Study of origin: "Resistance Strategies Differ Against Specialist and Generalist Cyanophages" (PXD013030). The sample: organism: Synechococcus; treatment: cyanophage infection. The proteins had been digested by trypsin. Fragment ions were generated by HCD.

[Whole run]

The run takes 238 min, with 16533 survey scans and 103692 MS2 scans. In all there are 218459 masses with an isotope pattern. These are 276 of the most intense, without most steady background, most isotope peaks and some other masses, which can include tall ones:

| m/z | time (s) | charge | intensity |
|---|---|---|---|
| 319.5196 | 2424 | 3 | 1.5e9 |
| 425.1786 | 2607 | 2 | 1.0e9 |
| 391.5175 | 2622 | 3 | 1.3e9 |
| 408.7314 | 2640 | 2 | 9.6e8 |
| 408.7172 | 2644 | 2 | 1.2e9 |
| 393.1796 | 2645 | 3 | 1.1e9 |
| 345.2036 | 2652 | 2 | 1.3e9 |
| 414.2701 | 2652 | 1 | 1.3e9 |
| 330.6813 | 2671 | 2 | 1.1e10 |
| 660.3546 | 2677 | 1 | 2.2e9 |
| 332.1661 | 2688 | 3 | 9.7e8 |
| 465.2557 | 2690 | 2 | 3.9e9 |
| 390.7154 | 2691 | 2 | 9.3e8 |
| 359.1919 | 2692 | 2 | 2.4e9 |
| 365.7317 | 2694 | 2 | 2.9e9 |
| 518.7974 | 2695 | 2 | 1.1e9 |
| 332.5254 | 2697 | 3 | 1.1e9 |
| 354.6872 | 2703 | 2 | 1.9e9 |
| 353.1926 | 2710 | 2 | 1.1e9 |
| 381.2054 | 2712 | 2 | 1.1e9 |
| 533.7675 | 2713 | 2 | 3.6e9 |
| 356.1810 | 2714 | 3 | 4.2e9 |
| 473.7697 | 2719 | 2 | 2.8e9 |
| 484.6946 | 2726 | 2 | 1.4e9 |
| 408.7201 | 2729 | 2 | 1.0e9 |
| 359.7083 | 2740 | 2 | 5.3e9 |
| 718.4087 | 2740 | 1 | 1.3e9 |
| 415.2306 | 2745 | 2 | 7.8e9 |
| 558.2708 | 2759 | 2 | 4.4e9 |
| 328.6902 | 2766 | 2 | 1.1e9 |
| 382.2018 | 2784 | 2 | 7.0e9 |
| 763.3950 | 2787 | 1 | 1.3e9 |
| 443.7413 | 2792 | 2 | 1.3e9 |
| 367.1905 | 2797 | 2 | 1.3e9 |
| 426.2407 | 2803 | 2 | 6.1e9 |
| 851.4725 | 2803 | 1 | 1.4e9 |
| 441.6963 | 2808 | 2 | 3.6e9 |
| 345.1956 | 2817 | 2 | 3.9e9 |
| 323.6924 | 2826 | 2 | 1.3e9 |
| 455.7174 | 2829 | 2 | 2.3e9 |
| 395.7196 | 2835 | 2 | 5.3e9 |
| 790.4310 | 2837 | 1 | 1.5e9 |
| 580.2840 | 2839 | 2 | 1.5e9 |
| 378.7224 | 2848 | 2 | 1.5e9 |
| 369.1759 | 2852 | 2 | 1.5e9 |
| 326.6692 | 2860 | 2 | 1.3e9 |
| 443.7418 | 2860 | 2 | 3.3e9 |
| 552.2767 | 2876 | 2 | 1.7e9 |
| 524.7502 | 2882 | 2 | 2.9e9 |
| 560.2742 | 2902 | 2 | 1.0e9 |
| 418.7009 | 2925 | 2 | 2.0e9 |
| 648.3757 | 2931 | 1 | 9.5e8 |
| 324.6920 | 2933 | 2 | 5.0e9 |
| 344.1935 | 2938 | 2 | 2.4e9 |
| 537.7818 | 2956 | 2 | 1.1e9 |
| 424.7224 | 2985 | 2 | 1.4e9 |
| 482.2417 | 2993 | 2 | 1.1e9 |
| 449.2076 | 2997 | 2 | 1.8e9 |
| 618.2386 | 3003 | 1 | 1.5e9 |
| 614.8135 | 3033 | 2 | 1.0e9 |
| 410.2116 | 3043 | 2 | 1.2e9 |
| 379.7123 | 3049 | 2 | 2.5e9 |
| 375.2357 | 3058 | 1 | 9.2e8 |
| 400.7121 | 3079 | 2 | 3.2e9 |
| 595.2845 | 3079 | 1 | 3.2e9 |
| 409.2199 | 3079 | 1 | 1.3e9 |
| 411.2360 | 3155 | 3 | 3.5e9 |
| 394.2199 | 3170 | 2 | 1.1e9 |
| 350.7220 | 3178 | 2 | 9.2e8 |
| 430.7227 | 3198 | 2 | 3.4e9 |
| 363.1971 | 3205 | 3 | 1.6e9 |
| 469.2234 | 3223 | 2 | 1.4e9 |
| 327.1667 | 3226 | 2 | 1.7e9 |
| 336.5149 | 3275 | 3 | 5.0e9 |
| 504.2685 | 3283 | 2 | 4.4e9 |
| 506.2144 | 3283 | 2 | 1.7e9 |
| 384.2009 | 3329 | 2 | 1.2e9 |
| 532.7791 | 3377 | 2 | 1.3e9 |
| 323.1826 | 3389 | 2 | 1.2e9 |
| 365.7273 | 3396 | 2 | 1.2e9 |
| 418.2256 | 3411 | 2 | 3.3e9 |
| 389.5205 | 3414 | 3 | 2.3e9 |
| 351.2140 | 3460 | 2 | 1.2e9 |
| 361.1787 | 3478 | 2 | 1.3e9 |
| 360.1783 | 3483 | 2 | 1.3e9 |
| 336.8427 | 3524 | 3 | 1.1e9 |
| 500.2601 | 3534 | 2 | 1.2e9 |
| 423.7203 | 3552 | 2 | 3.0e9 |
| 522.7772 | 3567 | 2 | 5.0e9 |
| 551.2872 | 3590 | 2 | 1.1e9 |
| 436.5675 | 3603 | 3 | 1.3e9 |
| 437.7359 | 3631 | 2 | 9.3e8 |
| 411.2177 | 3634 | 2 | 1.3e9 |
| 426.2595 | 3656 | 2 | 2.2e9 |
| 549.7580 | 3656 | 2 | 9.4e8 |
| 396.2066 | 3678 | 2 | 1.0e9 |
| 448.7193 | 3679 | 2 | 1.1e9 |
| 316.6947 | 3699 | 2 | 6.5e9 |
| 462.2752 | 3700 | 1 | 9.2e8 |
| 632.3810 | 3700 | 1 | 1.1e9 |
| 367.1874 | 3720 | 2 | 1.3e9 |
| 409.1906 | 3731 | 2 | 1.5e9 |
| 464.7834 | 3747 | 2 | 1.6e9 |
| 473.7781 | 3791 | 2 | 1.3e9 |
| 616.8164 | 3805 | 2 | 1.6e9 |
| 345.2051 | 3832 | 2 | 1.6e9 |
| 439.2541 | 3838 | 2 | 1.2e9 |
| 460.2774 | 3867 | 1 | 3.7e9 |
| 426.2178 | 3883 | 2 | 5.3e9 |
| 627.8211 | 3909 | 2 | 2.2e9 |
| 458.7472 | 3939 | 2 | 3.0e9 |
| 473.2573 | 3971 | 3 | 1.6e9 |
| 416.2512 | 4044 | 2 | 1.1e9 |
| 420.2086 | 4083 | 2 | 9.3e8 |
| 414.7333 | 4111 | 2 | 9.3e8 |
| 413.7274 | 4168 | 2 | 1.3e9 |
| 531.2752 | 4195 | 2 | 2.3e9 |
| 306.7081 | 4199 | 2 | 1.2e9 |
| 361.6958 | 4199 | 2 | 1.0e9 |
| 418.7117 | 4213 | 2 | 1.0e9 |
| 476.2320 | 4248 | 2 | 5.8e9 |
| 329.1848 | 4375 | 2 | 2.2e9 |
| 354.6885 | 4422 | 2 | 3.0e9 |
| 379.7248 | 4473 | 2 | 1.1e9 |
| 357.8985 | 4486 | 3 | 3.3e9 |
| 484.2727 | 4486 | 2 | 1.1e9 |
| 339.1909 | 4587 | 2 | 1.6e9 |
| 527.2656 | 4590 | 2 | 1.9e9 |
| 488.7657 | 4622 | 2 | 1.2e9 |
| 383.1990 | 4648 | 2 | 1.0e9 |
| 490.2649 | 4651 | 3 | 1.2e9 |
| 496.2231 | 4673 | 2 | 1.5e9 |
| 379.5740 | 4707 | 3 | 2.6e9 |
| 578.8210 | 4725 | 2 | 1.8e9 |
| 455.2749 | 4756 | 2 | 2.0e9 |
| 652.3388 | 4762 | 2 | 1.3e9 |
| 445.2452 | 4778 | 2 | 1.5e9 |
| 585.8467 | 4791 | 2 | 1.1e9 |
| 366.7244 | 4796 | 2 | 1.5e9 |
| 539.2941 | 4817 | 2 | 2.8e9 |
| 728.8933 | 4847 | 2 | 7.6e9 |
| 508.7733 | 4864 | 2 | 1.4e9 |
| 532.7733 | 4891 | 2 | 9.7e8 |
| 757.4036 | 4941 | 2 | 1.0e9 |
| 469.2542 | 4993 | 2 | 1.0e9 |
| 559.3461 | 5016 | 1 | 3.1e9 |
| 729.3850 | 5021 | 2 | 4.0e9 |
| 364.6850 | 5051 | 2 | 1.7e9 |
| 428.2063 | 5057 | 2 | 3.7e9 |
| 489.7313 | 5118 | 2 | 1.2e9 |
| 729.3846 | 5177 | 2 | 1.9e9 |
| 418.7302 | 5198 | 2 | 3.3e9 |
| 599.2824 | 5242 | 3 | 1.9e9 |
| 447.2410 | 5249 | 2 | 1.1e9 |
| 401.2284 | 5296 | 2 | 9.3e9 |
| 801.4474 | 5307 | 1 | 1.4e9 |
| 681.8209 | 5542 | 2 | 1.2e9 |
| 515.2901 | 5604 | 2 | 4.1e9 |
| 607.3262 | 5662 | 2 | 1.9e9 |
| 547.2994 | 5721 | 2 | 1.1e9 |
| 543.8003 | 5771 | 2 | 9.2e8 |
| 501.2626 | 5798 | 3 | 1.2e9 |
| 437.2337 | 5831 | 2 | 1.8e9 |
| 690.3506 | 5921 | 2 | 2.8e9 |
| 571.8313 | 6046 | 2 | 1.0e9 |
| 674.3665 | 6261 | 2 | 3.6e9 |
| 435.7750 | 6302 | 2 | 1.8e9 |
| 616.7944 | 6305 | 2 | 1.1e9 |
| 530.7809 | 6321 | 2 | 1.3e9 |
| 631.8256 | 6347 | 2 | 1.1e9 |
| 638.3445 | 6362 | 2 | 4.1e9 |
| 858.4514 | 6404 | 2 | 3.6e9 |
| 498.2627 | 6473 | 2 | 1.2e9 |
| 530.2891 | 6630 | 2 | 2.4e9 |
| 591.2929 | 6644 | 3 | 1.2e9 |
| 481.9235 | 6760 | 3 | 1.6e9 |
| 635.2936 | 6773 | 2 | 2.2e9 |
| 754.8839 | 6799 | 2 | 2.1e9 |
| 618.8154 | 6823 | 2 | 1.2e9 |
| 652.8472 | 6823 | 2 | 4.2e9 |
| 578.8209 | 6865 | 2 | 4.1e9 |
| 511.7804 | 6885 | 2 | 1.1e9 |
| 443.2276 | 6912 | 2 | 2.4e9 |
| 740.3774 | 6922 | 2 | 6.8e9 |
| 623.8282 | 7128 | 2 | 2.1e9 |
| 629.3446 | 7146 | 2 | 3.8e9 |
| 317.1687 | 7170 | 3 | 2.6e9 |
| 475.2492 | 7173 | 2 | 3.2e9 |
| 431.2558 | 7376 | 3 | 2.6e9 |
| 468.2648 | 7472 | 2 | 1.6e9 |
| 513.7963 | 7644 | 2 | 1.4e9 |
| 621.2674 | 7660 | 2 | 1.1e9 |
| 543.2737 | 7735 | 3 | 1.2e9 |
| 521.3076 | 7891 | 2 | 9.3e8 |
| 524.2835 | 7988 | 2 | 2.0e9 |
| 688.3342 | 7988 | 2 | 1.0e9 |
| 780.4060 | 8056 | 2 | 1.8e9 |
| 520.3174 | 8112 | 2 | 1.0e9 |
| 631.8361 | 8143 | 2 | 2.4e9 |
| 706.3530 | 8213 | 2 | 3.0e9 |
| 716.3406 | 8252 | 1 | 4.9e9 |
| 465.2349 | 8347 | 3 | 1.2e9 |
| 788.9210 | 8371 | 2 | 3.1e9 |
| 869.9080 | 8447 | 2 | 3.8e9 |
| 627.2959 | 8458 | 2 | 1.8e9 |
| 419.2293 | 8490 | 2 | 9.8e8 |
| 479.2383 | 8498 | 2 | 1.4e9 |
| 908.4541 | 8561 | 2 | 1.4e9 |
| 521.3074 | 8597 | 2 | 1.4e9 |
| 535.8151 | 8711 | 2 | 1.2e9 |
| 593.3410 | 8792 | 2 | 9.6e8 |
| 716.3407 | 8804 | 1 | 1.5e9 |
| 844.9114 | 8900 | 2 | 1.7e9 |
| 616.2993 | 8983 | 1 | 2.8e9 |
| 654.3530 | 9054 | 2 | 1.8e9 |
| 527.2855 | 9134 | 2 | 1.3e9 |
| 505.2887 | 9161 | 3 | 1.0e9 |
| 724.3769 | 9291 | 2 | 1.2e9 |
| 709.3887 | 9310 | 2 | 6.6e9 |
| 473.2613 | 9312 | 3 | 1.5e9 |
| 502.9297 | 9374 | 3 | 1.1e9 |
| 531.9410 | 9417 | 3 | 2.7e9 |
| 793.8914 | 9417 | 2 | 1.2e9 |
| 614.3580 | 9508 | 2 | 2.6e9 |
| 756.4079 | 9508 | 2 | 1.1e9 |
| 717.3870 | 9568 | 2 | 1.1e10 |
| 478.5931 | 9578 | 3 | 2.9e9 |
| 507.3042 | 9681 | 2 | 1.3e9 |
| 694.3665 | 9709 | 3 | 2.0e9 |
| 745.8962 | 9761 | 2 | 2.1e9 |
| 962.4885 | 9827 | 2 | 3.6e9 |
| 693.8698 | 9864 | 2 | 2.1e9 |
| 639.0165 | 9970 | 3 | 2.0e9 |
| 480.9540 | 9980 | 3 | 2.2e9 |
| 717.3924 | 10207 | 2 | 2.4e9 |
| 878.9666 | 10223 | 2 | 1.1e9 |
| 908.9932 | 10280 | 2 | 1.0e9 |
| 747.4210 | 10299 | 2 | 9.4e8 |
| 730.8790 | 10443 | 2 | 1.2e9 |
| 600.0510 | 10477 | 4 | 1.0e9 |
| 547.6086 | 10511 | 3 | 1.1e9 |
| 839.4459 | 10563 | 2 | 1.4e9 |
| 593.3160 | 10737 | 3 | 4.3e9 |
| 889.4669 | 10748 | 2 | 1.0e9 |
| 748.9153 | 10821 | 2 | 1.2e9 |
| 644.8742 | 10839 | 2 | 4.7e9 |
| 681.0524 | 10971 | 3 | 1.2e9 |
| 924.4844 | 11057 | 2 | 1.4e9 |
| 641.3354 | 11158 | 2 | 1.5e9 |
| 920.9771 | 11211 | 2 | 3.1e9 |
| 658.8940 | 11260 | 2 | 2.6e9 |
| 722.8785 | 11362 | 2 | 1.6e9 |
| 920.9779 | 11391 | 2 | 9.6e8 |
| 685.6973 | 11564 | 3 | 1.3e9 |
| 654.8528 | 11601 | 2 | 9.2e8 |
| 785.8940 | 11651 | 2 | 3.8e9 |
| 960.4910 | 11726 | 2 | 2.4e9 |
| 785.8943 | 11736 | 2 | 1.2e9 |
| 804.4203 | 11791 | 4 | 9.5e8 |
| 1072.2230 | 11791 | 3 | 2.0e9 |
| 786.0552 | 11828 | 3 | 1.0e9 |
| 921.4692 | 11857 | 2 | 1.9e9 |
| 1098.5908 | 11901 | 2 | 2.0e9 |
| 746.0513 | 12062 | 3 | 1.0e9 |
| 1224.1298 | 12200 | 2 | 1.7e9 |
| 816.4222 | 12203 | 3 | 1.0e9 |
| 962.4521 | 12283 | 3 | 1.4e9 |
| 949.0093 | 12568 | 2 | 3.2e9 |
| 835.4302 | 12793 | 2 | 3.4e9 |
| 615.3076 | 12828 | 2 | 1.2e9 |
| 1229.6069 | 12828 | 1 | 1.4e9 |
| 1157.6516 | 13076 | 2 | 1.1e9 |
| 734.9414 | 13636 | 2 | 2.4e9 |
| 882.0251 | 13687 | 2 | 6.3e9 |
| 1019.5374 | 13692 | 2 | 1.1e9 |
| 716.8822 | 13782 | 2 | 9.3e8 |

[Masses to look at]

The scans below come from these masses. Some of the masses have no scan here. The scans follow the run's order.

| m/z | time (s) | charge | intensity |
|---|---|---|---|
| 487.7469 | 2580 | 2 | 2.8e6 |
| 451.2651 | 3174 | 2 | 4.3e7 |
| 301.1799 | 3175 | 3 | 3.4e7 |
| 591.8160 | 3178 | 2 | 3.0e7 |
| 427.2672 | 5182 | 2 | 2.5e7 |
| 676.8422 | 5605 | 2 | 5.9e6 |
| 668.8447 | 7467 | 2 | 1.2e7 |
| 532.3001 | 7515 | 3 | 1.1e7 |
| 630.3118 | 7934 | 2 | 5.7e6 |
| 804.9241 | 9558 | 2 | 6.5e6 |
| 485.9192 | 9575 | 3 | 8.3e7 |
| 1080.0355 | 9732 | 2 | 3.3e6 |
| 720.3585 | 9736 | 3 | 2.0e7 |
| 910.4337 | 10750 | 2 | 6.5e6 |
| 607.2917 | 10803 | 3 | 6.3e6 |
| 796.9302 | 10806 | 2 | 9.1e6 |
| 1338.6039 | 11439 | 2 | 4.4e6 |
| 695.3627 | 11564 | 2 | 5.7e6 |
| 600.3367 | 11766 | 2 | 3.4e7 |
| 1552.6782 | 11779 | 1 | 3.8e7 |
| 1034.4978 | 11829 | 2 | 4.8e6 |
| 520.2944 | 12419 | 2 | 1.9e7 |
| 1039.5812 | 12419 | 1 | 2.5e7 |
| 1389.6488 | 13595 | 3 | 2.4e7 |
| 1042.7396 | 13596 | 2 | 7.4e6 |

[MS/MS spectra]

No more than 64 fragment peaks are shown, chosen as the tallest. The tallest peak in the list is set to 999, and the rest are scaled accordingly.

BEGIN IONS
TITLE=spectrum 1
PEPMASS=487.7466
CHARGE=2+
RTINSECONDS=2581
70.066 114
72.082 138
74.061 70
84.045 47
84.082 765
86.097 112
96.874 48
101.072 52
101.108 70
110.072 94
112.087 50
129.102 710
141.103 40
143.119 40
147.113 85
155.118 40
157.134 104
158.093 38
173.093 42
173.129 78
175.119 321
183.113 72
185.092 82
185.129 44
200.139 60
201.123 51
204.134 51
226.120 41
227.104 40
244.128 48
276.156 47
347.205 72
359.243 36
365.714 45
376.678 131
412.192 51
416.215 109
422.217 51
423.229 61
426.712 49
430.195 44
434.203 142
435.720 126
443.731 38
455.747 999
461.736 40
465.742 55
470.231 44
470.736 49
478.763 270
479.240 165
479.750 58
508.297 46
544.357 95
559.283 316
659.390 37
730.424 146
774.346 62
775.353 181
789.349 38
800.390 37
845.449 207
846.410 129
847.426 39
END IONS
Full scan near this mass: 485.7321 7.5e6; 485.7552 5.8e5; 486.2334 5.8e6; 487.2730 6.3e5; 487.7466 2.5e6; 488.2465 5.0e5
Peak annotations:
175.12  y1 +R
347.21  y3 +TA
559.28  y5 +PD
775.35  y7 +TD
846.41  y8 +A
200.14  b2 +KA
416.22  b4 +TD
800.39  b8
158.09  y1-NH3
183.11  b2-NH3
101.11  a1
479.24  parent-NH3 2+
70.07  immonium P
74.06  immonium T
84.08  immonium K-NH3
112.09  immonium R-NH3
Possible sequences: {"KATDPDTAR": "strong, 90%"}

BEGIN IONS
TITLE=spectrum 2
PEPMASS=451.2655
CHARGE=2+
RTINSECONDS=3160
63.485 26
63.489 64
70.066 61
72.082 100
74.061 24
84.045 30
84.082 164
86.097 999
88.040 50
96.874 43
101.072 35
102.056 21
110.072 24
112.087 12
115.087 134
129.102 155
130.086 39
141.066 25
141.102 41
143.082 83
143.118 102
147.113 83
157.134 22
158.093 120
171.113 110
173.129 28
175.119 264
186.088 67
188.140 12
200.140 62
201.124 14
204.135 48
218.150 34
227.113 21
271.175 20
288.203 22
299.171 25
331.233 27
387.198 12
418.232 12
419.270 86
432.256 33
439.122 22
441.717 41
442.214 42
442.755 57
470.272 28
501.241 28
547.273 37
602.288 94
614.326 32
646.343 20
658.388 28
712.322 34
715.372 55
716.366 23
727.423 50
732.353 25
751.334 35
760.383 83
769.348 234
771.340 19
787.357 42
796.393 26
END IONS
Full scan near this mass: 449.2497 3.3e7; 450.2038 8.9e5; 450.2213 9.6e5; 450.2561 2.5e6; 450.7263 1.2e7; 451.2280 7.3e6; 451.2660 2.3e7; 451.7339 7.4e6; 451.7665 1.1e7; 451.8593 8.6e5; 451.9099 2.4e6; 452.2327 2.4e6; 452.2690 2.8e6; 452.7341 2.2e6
Peak annotations:
175.12  y1 +R
288.20  y2 +L
658.39  y5 +QEL
501.24  b4
614.33  b5 +L
158.09  y1-NH3
271.18  y2-NH3
227.11  b2-NH3
442.76  parent-NH3 2+
84.05  immonium E-H2O
86.10  immonium L/I
101.07  immonium Q
102.06  immonium E
112.09  immonium R-NH3
Possible sequences: {"SRQELLR": "strong, 95%"}

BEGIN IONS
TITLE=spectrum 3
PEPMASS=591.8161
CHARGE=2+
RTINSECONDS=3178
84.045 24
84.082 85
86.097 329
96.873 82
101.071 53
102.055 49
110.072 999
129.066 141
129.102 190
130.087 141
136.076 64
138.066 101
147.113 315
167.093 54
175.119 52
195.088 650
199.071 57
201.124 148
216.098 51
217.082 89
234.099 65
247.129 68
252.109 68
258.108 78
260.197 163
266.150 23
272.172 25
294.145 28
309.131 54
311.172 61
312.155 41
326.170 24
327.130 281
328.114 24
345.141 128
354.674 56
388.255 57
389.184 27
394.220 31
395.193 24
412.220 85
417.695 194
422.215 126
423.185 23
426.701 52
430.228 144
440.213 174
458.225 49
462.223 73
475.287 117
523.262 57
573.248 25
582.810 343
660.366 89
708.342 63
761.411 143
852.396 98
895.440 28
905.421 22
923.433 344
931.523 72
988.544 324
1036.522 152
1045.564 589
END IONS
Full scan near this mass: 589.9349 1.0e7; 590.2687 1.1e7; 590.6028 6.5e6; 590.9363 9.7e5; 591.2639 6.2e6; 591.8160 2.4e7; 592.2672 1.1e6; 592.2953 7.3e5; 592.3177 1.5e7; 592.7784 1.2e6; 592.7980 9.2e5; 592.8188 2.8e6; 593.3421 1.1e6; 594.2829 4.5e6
Peak annotations:
147.11  y1 +K
260.20  y2 +I
388.26  y4 +GA
475.29  y5 +S
660.37  y7 +GQ
761.41  y8 +T
931.52  y10 +GL
988.54  y11 +G
1045.56  y12 +G
195.09  b2 +HG
252.11  b3 +G
309.13  b4 +G
422.22  b5 +L
523.26  b6 +T
708.34  b8 +GQ
354.67  b8 2+
852.40  b10 +SG
426.70  b10 2+
923.43  b11 +A
462.22  b11 2+
1036.52  b12 +I
129.10  y1-H2O
130.09  y1-NH3
234.10  b3-H2O
389.18  b9-H2O 2+
417.70  b10-H2O 2+
905.42  b11-H2O
167.09  a2
394.22  a5
895.44  a11
582.81  parent-H2O 2+
129.07  GA internal
216.10  QS internal
84.05  immonium Q-NH3
84.08  immonium K-NH3
86.10  immonium L/I
101.07  immonium Q
110.07  immonium H
Possible sequences: {"HGGGLTGQSGAIK": "very strong, 99%"}

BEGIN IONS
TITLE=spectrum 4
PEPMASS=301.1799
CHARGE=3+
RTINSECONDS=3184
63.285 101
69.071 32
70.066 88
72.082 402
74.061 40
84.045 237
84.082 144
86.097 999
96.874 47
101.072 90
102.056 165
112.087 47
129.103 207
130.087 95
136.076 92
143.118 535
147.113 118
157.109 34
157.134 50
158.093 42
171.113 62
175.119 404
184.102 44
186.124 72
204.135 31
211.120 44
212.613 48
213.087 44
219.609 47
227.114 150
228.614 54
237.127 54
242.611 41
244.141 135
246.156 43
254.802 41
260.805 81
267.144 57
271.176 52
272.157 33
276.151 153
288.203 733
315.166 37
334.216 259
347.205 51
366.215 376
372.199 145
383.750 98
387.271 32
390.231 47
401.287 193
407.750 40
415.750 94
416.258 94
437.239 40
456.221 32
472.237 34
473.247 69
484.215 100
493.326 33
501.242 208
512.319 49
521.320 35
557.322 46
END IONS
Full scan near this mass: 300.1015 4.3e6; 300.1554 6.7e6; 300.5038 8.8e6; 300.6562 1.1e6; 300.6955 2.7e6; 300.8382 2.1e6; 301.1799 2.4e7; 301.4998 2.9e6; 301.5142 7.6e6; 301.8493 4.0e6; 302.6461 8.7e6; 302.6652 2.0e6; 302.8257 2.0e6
The same neutral mass as scan 2, at another charge and at about the same time. Recurring here: scan 2's b4, y1 and y2.
Peak annotations:
175.12  y1 +R
288.20  y2 +L
401.29  y3 +L
407.75  y6 2+ +RQE
244.14  b2 +SR
372.20  b3 +Q
501.24  b4 +E
157.11  y1-H2O
158.09  y1-NH3
271.18  y2-NH3
512.32  y4-H2O
227.11  b2-NH3
484.22  b4-NH3
242.61  b4-NH3 2+
473.25  a4
84.05  immonium E-H2O
86.10  immonium L/I
101.07  immonium Q
102.06  immonium E
112.09  immonium R-NH3
Possible sequences: {"SRQELLR": "very strong, 99%"}

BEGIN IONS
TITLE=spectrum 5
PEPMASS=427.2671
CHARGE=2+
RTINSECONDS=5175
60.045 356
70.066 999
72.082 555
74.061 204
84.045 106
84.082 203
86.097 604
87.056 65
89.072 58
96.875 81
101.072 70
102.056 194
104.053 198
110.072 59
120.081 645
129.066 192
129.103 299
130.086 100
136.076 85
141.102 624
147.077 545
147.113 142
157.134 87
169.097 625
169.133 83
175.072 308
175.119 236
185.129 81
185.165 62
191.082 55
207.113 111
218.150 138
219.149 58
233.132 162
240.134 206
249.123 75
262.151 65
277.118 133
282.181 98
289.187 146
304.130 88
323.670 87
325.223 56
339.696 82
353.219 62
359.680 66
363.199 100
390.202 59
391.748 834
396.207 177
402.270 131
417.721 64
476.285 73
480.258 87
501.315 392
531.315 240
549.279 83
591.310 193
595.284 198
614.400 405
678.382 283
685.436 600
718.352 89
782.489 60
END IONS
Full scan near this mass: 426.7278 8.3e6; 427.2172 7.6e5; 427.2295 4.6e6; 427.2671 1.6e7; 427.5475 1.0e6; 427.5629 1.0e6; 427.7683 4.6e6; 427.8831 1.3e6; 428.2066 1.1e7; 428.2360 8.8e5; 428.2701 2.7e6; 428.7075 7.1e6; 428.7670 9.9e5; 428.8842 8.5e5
Peak annotations:
175.12  y1 +R
501.32  y4 +VQV
614.40  y5 +L
685.44  y6 +A
782.49  y7 +P
391.75  y7 2+
169.10  b2 +AP
240.13  b3 +A
353.22  b4 +L
141.10  a2
325.22  a4
157.13  AL-CO internal
185.13  AL internal
282.18  PAL internal
70.07  immonium P
72.08  immonium V
84.05  immonium Q-NH3
86.10  immonium L/I
101.07  immonium Q
Possible sequences: {"APALVQVR": "very strong, 99%"}

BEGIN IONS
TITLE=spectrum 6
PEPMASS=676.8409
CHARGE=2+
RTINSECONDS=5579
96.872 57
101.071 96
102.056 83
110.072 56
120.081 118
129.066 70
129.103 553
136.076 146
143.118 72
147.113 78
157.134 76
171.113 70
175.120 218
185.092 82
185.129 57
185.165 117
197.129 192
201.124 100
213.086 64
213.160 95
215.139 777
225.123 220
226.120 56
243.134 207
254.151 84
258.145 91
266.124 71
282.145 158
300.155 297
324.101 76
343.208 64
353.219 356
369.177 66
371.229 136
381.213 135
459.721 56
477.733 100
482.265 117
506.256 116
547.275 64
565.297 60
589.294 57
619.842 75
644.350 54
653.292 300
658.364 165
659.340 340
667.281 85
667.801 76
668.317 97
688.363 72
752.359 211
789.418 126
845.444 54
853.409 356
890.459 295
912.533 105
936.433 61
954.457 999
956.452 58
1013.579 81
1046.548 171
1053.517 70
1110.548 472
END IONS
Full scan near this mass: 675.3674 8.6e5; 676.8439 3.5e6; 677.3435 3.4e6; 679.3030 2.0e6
Peak annotations:
175.12  y1 +R
506.26  y4 +TTE
653.29  y5 +M[Oxidation]
752.36  y6 +V
853.41  y7 +T
954.46  y8 +T
477.73  y8 2+
1053.52  y9 +V
1110.55  y10 +G
243.13  b2 +EI
300.16  b3 +G
589.29  y5-CH4SO
688.36  y6-CH4SO
890.46  y8-CH4SO
1046.55  y10-CH4SO
225.12  b2-H2O
282.15  b3-H2O
381.21  b4-H2O
482.27  b5-H2O
102.06  a1
215.14  a2
143.12  IG-CO internal
171.11  IG internal
201.12  VT internal
258.15  GVT internal
371.23  IGVT internal
Possible sequences: {"EIGVTTVM[Oxidation]TTER": "very strong, 99%"}

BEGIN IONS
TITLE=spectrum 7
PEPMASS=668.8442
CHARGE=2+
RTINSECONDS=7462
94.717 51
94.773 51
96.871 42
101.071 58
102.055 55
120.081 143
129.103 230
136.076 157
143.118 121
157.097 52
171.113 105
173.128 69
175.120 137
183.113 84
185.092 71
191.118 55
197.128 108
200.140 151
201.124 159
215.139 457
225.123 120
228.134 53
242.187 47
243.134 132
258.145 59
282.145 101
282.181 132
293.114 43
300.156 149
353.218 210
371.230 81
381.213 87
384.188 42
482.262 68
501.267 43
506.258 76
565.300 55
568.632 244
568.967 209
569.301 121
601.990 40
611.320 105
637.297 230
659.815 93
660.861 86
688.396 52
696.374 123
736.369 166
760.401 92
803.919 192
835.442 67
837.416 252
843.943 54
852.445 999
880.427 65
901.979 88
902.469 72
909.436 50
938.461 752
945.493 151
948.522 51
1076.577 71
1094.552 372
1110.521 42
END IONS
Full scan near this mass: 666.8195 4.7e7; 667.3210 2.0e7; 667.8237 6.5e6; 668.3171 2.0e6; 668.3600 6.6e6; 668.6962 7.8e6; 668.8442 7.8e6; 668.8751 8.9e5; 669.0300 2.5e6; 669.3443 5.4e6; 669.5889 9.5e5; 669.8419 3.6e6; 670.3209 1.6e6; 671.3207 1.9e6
Against scan 6, this peptide measures about 15.99 Da lighter. Recurring here: that scan's b2, b3, y1 and y4. Moved by the same mass: that scan's y5 to 637.30, y6 to 736.37, y7 to 837.42, y8 to 938.46, y10 to 1094.55.
Peak annotations:
175.12  y1 +R
506.26  y4 +TTE
637.30  y5 +M
736.37  y6 +V
837.42  y7 +T
938.46  y8 +T
1094.55  y10 +GV
243.13  b2 +EI
300.16  b3 +G
225.12  b2-H2O
282.15  b3-H2O
381.21  b4-H2O
482.26  b5-H2O
102.06  a1
215.14  a2
258.15  GVT internal
371.23  IGVT internal
Possible sequences: {"EIGVTTVMTTER": "very strong, 99%"}

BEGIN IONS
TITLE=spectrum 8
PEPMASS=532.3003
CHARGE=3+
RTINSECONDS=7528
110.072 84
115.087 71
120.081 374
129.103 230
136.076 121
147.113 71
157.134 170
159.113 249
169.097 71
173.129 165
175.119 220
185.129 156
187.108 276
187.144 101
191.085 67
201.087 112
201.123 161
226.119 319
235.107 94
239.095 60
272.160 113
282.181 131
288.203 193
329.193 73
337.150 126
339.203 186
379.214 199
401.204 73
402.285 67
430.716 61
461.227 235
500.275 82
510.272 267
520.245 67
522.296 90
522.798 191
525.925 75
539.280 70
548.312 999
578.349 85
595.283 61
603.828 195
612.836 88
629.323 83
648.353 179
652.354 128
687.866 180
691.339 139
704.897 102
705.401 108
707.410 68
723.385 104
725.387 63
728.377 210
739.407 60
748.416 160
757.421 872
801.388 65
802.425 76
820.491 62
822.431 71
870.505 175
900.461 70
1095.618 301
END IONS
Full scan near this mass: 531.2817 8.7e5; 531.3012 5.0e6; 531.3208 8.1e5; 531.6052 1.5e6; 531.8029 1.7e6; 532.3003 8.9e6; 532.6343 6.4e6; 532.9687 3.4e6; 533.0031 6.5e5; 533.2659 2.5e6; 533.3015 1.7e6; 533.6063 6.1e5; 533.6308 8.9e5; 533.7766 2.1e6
Peak annotations:
147.11  y1 +K
402.29  y3 +VR
757.42  y6 +PEE
379.21  y6 2+
870.51  y7 +L
1095.62  y9 +PQ
548.31  y9 2+
612.84  y10 2+ +E
648.35  y11 2+ +A
704.90  y12 2+ +L
748.42  y13 2+ +S
187.11  b2 +VS
500.28  b5 +LAE
725.39  b7 +PQ
129.10  y1-H2O
739.41  y6-H2O
603.83  y10-H2O 2+
169.10  b2-H2O
282.18  b3-H2O
159.11  a2
157.13  LA-CO internal
173.13  SL-CO internal
185.13  LA internal
201.09  AE internal
201.12  SL internal
226.12  PQ internal
272.16  SLA internal
339.20  PQL internal
401.20  SLAE internal
705.40  y12 2+ M+1
Possible sequences: {"VSLAEPQLPEEVRK": "very strong, 99%"}

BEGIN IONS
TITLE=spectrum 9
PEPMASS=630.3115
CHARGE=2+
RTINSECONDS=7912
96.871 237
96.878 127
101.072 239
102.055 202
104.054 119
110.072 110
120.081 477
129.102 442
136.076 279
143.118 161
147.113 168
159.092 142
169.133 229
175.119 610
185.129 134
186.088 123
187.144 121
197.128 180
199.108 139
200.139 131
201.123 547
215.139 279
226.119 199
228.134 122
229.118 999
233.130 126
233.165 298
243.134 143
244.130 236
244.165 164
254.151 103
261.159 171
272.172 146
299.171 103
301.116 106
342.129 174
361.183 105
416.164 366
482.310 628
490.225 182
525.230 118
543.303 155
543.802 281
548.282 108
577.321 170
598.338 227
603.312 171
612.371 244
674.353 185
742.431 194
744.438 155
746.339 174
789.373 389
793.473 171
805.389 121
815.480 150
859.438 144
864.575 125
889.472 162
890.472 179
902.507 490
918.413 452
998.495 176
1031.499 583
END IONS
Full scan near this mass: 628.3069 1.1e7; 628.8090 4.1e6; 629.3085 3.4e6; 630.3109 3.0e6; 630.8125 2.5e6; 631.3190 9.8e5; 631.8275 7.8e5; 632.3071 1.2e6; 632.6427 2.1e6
Peak annotations:
175.12  y1 +R
361.18  y3 +AD
490.23  y4 +E
603.31  y5 +L
674.35  y6 +A
789.37  y7 +D
918.41  y8 +E
1031.50  y9 +I
229.12  b2 +VE
201.12  a2
102.06  immonium E
Possible sequences: {"VEIEDALEADR": "very strong, 99%"}

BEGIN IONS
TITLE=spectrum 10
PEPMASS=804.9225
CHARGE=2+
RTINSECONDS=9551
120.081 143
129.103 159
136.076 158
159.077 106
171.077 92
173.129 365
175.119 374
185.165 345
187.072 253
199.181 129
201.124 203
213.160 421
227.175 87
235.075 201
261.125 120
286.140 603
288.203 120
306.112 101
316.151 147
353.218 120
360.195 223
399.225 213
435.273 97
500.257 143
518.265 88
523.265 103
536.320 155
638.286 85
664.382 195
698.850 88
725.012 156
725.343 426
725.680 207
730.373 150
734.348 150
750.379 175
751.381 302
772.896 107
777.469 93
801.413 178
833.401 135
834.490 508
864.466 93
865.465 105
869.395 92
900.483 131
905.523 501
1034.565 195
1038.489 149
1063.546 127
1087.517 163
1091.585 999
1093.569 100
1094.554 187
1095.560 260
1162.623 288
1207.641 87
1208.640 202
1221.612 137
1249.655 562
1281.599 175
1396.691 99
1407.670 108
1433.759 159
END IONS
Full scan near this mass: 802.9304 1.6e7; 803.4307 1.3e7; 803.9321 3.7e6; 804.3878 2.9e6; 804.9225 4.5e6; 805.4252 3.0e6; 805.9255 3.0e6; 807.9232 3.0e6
Peak annotations:
175.12  y1 +R
288.20  y2 +I
435.27  y3 +F
536.32  y4 +T
664.38  y5 +Q
777.47  y6 +L
834.49  y7 +G
905.52  y8 +A
1034.57  y9 +E
1091.59  y10 +G
1162.62  y11 +A
1249.66  y12 +S
1396.69  y13 +M[Oxidation]
698.85  y13 2+
213.16  b2 +VL
360.20  b3 +M[Oxidation]
518.27  b5 +SA
500.26  b5-H2O
185.17  a2
159.08  SA internal
187.07  GE internal
235.08  M[Oxidation]S internal
261.13  LM[Oxidation] internal
306.11  M[Oxidation]SA internal
120.08  immonium F
Possible sequences: {"VLM[Oxidation]SAGEAGLQTFIR": "very strong, 99%"}

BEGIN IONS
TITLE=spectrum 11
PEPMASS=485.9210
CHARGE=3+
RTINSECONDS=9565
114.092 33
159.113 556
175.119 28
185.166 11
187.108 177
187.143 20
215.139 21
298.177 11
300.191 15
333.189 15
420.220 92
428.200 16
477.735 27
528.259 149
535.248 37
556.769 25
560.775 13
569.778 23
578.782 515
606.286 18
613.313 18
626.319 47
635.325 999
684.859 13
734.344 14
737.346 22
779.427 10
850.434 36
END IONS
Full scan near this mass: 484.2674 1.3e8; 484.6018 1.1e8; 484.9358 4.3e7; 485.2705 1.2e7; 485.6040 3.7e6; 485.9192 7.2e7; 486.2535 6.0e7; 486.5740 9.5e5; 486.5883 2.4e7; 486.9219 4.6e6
Peak annotations: nothing assigned
Possible sequences: unknown

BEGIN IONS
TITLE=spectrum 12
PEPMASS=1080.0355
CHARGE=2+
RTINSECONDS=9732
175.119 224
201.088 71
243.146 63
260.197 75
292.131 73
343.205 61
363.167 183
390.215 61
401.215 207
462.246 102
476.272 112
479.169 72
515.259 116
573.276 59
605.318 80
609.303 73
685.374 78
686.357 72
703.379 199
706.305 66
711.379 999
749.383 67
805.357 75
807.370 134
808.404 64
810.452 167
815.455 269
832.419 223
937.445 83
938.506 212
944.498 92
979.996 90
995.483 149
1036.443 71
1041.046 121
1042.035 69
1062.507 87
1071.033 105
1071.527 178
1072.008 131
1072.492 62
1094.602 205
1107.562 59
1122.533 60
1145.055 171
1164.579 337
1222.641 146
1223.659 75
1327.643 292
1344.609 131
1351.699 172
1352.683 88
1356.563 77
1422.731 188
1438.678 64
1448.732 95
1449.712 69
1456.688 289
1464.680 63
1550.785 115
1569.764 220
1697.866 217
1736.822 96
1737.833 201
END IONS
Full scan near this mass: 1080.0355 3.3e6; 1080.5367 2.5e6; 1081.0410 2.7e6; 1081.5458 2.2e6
Peak annotations:
260.20  y2 +LK
476.27  y4 +SE
605.32  y5 +E
815.46  y7 +PI
944.50  y8 +E
1107.56  y9 +Y
1164.58  y10 +G
1327.64  y11 +Y
1456.69  y12 +E
1569.76  y13 +L
1697.87  y14 +K
980.00  y16 2+ +FN
201.09  b2 +AE
703.38  b6
832.42  b7 +E
995.48  b8 +Y
1344.61  b11 +GYE
1438.68  y12-H2O
573.28  b5-NH3
685.37  b6-H2O
686.36  b6-NH3
1071.03  parent-H2O 2+
1071.53  parent-NH3 2+
390.22  FNK internal
Possible sequences: {"AEFNKLEYGYEPIESELK": "very strong, 99%"}

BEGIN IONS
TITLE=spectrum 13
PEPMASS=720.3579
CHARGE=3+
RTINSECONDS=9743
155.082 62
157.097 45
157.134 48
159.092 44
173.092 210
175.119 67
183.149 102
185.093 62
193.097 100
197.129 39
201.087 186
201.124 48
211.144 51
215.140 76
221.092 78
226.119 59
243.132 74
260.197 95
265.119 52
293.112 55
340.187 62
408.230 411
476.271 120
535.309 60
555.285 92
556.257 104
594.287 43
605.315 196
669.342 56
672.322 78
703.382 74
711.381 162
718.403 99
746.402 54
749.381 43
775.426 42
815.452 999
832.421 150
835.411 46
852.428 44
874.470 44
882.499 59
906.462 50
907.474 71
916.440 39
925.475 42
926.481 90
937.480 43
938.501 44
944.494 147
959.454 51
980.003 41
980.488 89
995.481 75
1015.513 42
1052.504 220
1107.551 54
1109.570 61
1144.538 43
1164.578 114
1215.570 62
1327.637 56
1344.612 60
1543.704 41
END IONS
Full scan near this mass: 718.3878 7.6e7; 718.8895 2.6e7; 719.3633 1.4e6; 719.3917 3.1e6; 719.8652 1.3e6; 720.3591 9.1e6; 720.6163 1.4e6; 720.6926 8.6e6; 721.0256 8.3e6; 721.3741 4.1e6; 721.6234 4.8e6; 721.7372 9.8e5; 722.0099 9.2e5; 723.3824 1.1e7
Same neutral mass as scan 12, in a different charge state and at about the same time. Recurring here: scan 12's y2, y4, y5, y7, y8, y9, y10 and y11.
Peak annotations:
260.20  y2 +LK
476.27  y4 +SE
605.32  y5 +E
718.40  y6 +I
815.45  y7 +P
408.23  y7 2+
944.49  y8 +E
1107.55  y9 +Y
1164.58  y10 +G
1327.64  y11 +Y
906.46  y15 2+
201.09  b2 +AE
703.38  b6
832.42  b7 +E
995.48  b8 +Y
1052.50  b9 +G
1215.57  b10 +Y
1344.61  b11 +E
926.48  y8-H2O
173.09  a2
183.15  PI-CO internal
193.10  YG-CO internal
211.14  PI internal
215.14  LE-CO internal
221.09  YG internal
243.13  LE internal
265.12  EY-CO internal
293.11  EY internal
340.19  EPI internal
669.34  PIESEL internal
Possible sequences: {"AEFNKLEYGYEPIESELK": "very strong, 99%"}

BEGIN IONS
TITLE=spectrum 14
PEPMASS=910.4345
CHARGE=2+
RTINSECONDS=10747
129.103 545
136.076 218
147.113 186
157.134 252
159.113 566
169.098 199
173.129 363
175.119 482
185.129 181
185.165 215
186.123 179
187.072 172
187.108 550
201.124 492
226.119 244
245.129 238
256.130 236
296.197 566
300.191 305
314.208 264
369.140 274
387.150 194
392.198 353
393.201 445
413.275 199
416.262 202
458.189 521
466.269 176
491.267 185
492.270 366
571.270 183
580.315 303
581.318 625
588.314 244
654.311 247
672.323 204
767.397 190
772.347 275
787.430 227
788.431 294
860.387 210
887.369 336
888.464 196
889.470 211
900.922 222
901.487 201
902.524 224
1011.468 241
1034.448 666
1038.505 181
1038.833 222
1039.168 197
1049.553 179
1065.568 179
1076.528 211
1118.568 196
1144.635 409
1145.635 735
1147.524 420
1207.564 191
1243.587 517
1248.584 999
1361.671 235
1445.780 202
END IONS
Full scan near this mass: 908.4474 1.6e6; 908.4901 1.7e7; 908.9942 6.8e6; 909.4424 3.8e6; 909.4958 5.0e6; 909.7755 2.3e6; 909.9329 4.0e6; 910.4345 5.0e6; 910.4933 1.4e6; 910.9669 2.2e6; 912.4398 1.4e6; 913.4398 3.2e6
Peak annotations:
175.12  y1 +R
772.35  y7
887.37  y8 +D
1034.45  y9 +F
1147.52  y10 +L
1248.58  y11 +T
1361.67  y12 +I
387.15  b4
458.19  b5 +A
571.27  b6 +I
672.32  b7 +T
369.14  b4-H2O
654.31  b7-H2O
767.40  b8-H2O
900.92  parent-H2O 2+
Possible sequences: {"N[Deamidated]GVDAITLFDASAHAC[Carbamidomethyl]R selected as M+1": "strong, 90%"}

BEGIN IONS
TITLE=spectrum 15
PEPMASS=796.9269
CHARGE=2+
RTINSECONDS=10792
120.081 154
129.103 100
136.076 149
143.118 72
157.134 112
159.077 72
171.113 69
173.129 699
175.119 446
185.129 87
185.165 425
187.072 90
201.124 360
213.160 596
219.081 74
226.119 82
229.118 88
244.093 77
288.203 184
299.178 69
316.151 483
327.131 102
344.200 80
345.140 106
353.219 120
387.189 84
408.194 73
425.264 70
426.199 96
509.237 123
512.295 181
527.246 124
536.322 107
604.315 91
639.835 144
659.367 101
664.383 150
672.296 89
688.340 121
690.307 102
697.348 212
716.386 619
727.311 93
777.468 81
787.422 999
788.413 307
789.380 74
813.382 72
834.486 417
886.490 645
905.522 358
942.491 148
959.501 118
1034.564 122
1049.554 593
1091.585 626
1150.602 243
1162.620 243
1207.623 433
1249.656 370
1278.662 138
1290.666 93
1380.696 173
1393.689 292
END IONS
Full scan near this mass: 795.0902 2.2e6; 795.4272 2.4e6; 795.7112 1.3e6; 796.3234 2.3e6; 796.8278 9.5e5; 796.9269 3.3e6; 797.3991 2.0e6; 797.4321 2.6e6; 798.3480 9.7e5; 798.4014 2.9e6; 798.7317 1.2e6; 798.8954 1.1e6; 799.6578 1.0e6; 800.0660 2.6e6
Relative to scan 10, the neutral mass is about 15.99 Da lighter. The peaks in common include scan 10's y5, y6, y7, y8, y9, y10, y11 and y12. Moved by the same mass: that scan's b3 to 344.20, y13 to 1380.70.
Peak annotations:
175.12  y1 +R
288.20  y2 +I
536.32  y4 +TF
664.38  y5 +Q
777.47  y6 +L
834.49  y7 +G
905.52  y8 +A
1034.56  y9 +E
1091.59  y10 +G
1162.62  y11 +A
1249.66  y12 +S
1380.70  y13 +M
213.16  b2 +VL
344.20  b3 +M
688.34  b7
185.17  a2
788.41  parent-NH3 2+
345.14  SAGE internal
120.08  immonium F
Possible sequences: {"VLMSAGEAGLQTFIR": "very strong, 99%"}

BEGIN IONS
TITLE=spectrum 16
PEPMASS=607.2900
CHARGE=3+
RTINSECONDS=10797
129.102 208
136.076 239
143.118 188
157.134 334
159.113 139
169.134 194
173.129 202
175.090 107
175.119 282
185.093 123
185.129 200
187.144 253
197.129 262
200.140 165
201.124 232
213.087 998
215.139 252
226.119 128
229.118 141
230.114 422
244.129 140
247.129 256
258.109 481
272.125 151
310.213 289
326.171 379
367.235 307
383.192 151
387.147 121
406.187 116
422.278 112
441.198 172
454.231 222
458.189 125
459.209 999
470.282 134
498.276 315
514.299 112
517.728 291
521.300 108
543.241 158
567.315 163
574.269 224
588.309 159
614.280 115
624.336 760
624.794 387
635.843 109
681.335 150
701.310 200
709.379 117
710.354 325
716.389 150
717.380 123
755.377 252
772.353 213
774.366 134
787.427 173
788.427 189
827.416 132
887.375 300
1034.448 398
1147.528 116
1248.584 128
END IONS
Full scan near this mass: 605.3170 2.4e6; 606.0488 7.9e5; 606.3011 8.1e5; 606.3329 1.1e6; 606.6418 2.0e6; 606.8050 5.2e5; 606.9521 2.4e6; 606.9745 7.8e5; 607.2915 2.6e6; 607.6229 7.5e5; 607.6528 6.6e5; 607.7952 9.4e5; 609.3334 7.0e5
Peak annotations:
175.12  y1 +R
406.19  y3 +AC[Carbamidomethyl]
543.24  y4 +H
614.28  y5 +A
701.31  y6 +S
772.35  y7 +A
887.38  y8 +D
1034.45  y9 +F
517.73  y9 2+
1147.53  y10 +L
574.27  y10 2+
1248.58  y11 +T
624.79  y11 2+
681.34  y12 2+ +I
774.37  y14 2+ +DA
272.13  b3 +N[Deamidated]GV
387.15  b4 +D
458.19  b5 +A
244.13  a3
230.11  ASA internal
Possible sequences: {"N[Deamidated]GVDAITLFDASAHAC[Carbamidomethyl]R selected as M+1": "strong, 90%"}

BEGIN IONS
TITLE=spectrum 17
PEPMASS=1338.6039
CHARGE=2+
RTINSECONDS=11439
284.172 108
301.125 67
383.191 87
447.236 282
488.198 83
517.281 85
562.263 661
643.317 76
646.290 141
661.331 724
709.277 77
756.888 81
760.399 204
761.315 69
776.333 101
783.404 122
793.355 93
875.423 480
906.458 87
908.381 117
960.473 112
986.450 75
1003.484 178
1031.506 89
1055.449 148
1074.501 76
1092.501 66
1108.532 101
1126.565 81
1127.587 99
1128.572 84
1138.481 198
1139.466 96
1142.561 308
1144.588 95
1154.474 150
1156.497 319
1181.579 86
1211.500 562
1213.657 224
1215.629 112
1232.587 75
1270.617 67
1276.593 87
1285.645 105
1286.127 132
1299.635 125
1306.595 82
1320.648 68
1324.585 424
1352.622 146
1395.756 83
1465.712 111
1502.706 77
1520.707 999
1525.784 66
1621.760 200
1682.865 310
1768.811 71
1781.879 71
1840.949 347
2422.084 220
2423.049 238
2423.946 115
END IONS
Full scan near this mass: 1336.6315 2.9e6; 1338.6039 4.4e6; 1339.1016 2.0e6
Peak annotations:
284.17  y2 +HK
447.24  y3 +Y
562.26  y4 +D
661.33  y5 +V
760.40  y6 +V
875.42  y7 +D
1003.48  y8 +Q
1154.47  y9 +C[Trioxidation]
1211.50  y10 +G
1324.59  y11 +I
1520.71  y13 +PV
1621.76  y14 +T
1768.81  y15 +F
517.28  b5
793.36  b7 +EM[Oxidation]
908.38  b8 +D
1055.45  b9 +F
1156.50  b10 +T
1352.62  b12 +PV
1465.71  b13 +I
643.32  y5-H2O
986.45  y8-NH3
1502.71  y13-H2O
776.33  b7-NH3
1092.50  b10-CH4SO
1138.48  b10-H2O
1139.47  b10-NH3
1306.60  parent-CH4SO 2+
646.29  PVIGC[Trioxidation]Q internal
Possible sequences: {"AQFGIEM[Oxidation]DFTPVIGC[Trioxidation]QDVVDYHK": "strong, 90%"}

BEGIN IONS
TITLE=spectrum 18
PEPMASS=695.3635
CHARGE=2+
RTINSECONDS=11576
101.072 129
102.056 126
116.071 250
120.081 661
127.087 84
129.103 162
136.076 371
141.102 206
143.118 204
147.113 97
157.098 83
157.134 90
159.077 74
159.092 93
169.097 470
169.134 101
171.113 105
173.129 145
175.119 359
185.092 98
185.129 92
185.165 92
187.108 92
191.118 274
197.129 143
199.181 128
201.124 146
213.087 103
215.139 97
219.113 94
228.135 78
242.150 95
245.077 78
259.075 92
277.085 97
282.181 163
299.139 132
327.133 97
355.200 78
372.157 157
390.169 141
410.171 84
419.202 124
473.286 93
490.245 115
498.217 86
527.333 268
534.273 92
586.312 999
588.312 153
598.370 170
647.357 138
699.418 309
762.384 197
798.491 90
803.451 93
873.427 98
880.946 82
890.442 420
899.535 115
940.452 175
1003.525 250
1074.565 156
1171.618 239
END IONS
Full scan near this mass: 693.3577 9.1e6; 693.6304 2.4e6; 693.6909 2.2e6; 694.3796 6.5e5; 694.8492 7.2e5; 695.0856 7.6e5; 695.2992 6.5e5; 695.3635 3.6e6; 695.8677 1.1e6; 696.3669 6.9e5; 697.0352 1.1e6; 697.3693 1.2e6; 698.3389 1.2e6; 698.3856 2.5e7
Peak annotations:
175.12  y1 +R
534.27  y4 +MVE
647.36  y5 +L
762.38  y6 +D
890.44  y7 +Q
1003.53  y8 +I
1074.57  y9 +A
1171.62  y10 +P
586.31  y10 2+
219.11  b2 +AF
191.12  a2
282.18  PAI internal
101.07  immonium Q
102.06  immonium E
120.08  immonium F
Possible sequences: {"AFPAIQDLMVER": "very strong, 99%"}

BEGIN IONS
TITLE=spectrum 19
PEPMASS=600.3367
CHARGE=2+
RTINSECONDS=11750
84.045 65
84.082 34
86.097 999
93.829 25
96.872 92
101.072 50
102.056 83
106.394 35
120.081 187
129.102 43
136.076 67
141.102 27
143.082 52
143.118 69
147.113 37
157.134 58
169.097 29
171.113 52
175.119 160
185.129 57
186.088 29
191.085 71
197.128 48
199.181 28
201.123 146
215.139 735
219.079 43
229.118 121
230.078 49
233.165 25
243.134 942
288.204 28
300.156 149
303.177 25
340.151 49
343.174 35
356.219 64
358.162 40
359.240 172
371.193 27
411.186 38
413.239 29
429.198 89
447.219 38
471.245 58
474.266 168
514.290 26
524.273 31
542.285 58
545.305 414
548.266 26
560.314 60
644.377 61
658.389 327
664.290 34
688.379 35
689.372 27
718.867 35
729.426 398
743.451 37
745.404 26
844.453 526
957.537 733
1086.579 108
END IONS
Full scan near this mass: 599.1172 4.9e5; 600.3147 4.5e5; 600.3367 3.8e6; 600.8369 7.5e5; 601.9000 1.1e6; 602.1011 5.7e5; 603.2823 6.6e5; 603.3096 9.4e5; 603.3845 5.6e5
Peak annotations:
175.12  y1 +R
288.20  y2 +L
359.24  y3 +A
474.27  y4 +D
545.31  y5 +A
658.39  y6 +L
729.43  y7 +A
844.45  y8 +D
957.54  y9 +L
1086.58  y10 +E
243.13  b2 +LE
356.22  b3 +L
471.25  b4 +D
542.29  b5 +A
524.27  b5-H2O
215.14  a2
514.29  a5
157.13  AL-CO internal
185.13  AL internal
201.12  LD-CO internal
229.12  LD internal
300.16  LDA internal
340.15  ELD-H2O internal
358.16  ELD internal
371.19  DALA internal
413.24  LDAL internal
429.20  ELDA internal
84.05  immonium E-H2O
86.10  immonium L/I
102.06  immonium E
Possible sequences: {"LELDALADALR": "very strong, 99%"}

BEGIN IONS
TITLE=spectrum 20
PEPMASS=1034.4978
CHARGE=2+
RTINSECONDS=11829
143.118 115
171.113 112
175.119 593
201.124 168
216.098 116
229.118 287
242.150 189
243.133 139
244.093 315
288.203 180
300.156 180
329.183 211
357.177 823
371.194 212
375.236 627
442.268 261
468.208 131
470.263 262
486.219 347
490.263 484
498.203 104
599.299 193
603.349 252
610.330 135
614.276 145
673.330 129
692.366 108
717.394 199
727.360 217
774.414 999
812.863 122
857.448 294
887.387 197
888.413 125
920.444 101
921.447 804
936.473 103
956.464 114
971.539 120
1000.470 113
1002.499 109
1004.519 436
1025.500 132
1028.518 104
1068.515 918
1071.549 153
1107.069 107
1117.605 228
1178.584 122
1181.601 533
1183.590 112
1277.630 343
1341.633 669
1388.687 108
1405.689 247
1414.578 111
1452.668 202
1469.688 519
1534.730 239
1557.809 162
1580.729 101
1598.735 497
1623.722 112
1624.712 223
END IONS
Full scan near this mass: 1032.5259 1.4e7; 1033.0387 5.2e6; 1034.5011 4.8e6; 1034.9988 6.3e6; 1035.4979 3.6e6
Peak annotations:
175.12  y1 +R
288.20  y2 +L
375.24  y3 +S
490.26  y4 +D
603.35  y5 +L
717.39  y6 +N
774.41  y7 +G
921.45  y8 +M[Oxidation]
1068.52  y9 +F
1181.60  y10 +L
1341.63  y11 +C[Carbamidomethyl]
1469.69  y12 +Q
1598.74  y13 +E
920.44  y16 2+ +AGL
229.12  b2 +ID
300.16  b3 +A
357.18  b4 +G
470.26  b5 +L
599.30  b6 +E
727.36  b7 +Q
887.39  b8 +C[Carbamidomethyl]
1000.47  b9 +L
857.45  y8-CH4SO
1004.52  y9-CH4SO
1117.61  y10-CH4SO
1277.63  y11-CH4SO
1405.69  y12-CH4SO
1452.67  y12-NH3
1534.73  y13-CH4SO
1580.73  y13-H2O
201.12  a2
329.18  a4
442.27  a5
1002.50  parent-CH4SO 2+
1025.50  parent-H2O 2+
143.12  GL-CO internal
171.11  GL internal
242.15  AGL internal
243.13  LE internal
244.09  DAG internal
371.19  LEQ internal
Possible sequences: {"IDAGLEQC[Carbamidomethyl]LFM[Oxidation]GNLDSLR": "very strong, 99%"}

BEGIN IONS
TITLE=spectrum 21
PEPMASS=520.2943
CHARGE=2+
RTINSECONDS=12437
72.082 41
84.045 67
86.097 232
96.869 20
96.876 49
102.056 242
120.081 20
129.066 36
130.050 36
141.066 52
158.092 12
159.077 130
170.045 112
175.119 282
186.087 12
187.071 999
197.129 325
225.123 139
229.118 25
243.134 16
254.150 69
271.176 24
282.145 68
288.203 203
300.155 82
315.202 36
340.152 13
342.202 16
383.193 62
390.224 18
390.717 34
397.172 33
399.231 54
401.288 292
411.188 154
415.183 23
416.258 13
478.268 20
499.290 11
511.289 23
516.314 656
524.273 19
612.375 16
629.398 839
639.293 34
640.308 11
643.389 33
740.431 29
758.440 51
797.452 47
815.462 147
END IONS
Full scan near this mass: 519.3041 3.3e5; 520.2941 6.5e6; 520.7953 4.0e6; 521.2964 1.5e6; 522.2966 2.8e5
Peak annotations:
175.12  y1 +R
288.20  y2 +L
401.29  y3 +L
516.31  y4 +D
629.40  y5 +L
315.20  y5 2+
758.44  y6 +E
815.46  y7 +G
225.12  b2 +[Gln->pyro-Glu]-QI
282.15  b3 +G
411.19  b4 +E
524.27  b5 +L
639.29  b6 +D
158.09  y1-NH3
271.18  y2-NH3
499.29  y4-NH3
612.38  y5-NH3
740.43  y6-H2O
797.45  y7-H2O
399.23  y7-H2O 2+
84.05  a1
197.13  a2
254.15  a3
383.19  a4
511.29  parent-H2O 2+
159.08  GE-CO internal
187.07  GE internal
229.12  LD internal
243.13  EL internal
300.16  IGE internal
342.20  LDL internal
415.18  GELD internal
86.10  immonium L/I
102.06  immonium E
Possible sequences: {"[Gln->pyro-Glu]-QIGELDLLR": "very strong, 99%"}

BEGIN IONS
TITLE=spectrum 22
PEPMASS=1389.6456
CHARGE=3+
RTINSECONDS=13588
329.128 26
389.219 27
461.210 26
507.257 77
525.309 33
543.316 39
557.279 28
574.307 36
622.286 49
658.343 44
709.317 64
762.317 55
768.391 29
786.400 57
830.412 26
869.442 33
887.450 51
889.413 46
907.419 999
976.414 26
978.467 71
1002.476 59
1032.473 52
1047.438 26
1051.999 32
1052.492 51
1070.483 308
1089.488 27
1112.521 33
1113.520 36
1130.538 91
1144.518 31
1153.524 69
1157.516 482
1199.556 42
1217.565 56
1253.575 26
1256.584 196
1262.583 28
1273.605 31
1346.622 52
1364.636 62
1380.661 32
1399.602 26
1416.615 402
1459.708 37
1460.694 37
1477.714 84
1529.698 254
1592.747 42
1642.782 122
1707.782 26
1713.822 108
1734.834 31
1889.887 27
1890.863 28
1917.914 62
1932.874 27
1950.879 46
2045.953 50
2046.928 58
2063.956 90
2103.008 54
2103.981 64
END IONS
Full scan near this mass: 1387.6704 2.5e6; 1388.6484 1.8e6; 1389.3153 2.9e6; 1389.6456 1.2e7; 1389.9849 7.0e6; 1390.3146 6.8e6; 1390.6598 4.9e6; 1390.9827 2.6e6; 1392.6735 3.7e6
Peak annotations:
507.26  y4
622.29  y5 +D
709.32  y6 +S
907.42  y8 +PT
1070.48  y9 +Y
1157.52  y10 +S
1256.58  y11 +V
1416.62  y12 +C[Carbamidomethyl]
1529.70  y13 +L
1642.78  y14 +L
1713.82  y15 +A
1917.91  y17 +GF
2045.95  y18 +Q
2103.01  y19 +G
1052.00  y19 2+
543.32  b6
658.34  b7 +D
786.40  b8 +Q
887.45  b9 +T
1002.48  b10 +D
1130.54  b11 +Q
1217.57  b12 +S
1364.64  b13 +F
1477.71  b14 +L
1592.75  b15 +D
1707.78  b16 +D
2063.96  b19 +DQI
889.41  y8-H2O
525.31  b6-H2O
768.39  b8-H2O
869.44  b9-H2O
1112.52  b11-H2O
1199.56  b12-H2O
1346.62  b13-H2O
1459.71  b14-H2O
1460.69  b14-NH3
2046.93  b19-NH3
389.22  GFAL internal
1052.49  y19 2+ M+1
1113.52  b11-H2O M+1
Possible sequences: {"VLSGSVDQTDQSFLDDDQIGQGFALLC[Carbamidomethyl]VSYPTSDC[Carbamidomethyl]SIK selected as M+1": "strong, 95%"}

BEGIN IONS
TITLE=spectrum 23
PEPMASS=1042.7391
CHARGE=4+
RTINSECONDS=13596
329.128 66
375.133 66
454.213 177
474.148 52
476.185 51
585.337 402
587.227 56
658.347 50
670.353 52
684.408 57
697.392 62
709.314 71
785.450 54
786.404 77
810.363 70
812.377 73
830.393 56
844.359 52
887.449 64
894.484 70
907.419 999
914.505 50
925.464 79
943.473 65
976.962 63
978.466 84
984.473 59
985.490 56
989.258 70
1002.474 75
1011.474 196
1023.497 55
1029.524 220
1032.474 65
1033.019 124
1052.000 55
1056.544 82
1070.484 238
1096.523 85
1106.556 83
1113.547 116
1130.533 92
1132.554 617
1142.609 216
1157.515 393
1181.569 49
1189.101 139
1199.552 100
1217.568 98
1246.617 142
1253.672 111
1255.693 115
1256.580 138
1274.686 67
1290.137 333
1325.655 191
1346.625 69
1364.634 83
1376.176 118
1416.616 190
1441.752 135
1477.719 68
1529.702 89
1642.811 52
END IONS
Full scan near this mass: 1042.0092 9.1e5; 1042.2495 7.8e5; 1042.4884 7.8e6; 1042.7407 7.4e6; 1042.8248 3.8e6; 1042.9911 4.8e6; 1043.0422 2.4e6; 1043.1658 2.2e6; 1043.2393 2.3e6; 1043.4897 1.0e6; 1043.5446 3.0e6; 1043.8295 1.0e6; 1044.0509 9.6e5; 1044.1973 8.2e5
Peak annotations:
709.31  y6
810.36  y7 +T
907.42  y8 +P
454.21  y8 2+
1070.48  y9 +Y
1157.52  y10 +S
1256.58  y11 +V
1416.62  y12 +C[Carbamidomethyl]
1529.70  y13 +L
1023.50  y18 2+
1052.00  y19 2+ +G
658.35  b7
786.40  b8 +Q
887.45  b9 +T
1002.47  b10 +D
1130.53  b11 +Q
1217.57  b12 +S
1364.63  b13 +F
1477.72  b14 +L
984.47  b10-H2O
1199.55  b12-H2O
1346.63  b13-H2O
474.15  DDDQ internal
476.19  DC[Carbamidomethyl]SI internal
Possible sequences: {"VLSGSVDQTDQSFLDDDQIGQGFALLC[Carbamidomethyl]VSYPTSDC[Carbamidomethyl]SIK selected as M+2": "very strong, 98%"}

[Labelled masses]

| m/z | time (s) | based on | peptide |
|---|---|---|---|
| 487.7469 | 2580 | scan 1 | KATDPDTAR |
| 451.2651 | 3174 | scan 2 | SRQELLR |
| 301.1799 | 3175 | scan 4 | SRQELLR |
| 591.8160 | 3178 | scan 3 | HGGGLTGQSGAIK |
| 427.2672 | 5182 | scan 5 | APALVQVR |
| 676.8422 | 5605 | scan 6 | EIGVTTVM[Oxidation]TTER |
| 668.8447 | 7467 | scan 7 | EIGVTTVMTTER |
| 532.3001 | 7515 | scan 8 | VSLAEPQLPEEVRK |
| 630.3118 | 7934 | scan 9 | VEIEDALEADR |
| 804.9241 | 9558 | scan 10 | VLM[Oxidation]SAGEAGLQTFIR |
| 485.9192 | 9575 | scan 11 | not assigned |
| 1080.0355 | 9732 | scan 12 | AEFNKLEYGYEPIESELK |
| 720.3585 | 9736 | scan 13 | AEFNKLEYGYEPIESELK |
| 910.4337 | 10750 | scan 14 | N[Deamidated]GVDAITLFDASAHAC[Carbamidomethyl]R selected as M+1 |
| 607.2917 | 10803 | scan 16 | N[Deamidated]GVDAITLFDASAHAC[Carbamidomethyl]R selected as M+1 |
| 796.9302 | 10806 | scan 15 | VLMSAGEAGLQTFIR |
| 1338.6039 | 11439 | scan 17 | AQFGIEM[Oxidation]DFTPVIGC[Trioxidation]QDVVDYHK |
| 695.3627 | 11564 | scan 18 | AFPAIQDLMVER |
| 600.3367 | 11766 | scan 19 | LELDALADALR |
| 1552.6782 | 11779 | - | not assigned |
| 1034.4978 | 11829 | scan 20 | IDAGLEQC[Carbamidomethyl]LFM[Oxidation]GNLDSLR |
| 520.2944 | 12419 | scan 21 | [Gln->pyro-Glu]-QIGELDLLR |
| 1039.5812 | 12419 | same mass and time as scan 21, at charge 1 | [Gln->pyro-Glu]-QIGELDLLR |
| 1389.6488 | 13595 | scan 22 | VLSGSVDQTDQSFLDDDQIGQGFALLC[Carbamidomethyl]VSYPTSDC[Carbamidomethyl]SIK selected as M+1 |
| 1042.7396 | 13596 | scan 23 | VLSGSVDQTDQSFLDDDQIGQGFALLC[Carbamidomethyl]VSYPTSDC[Carbamidomethyl]SIK selected as M+2 |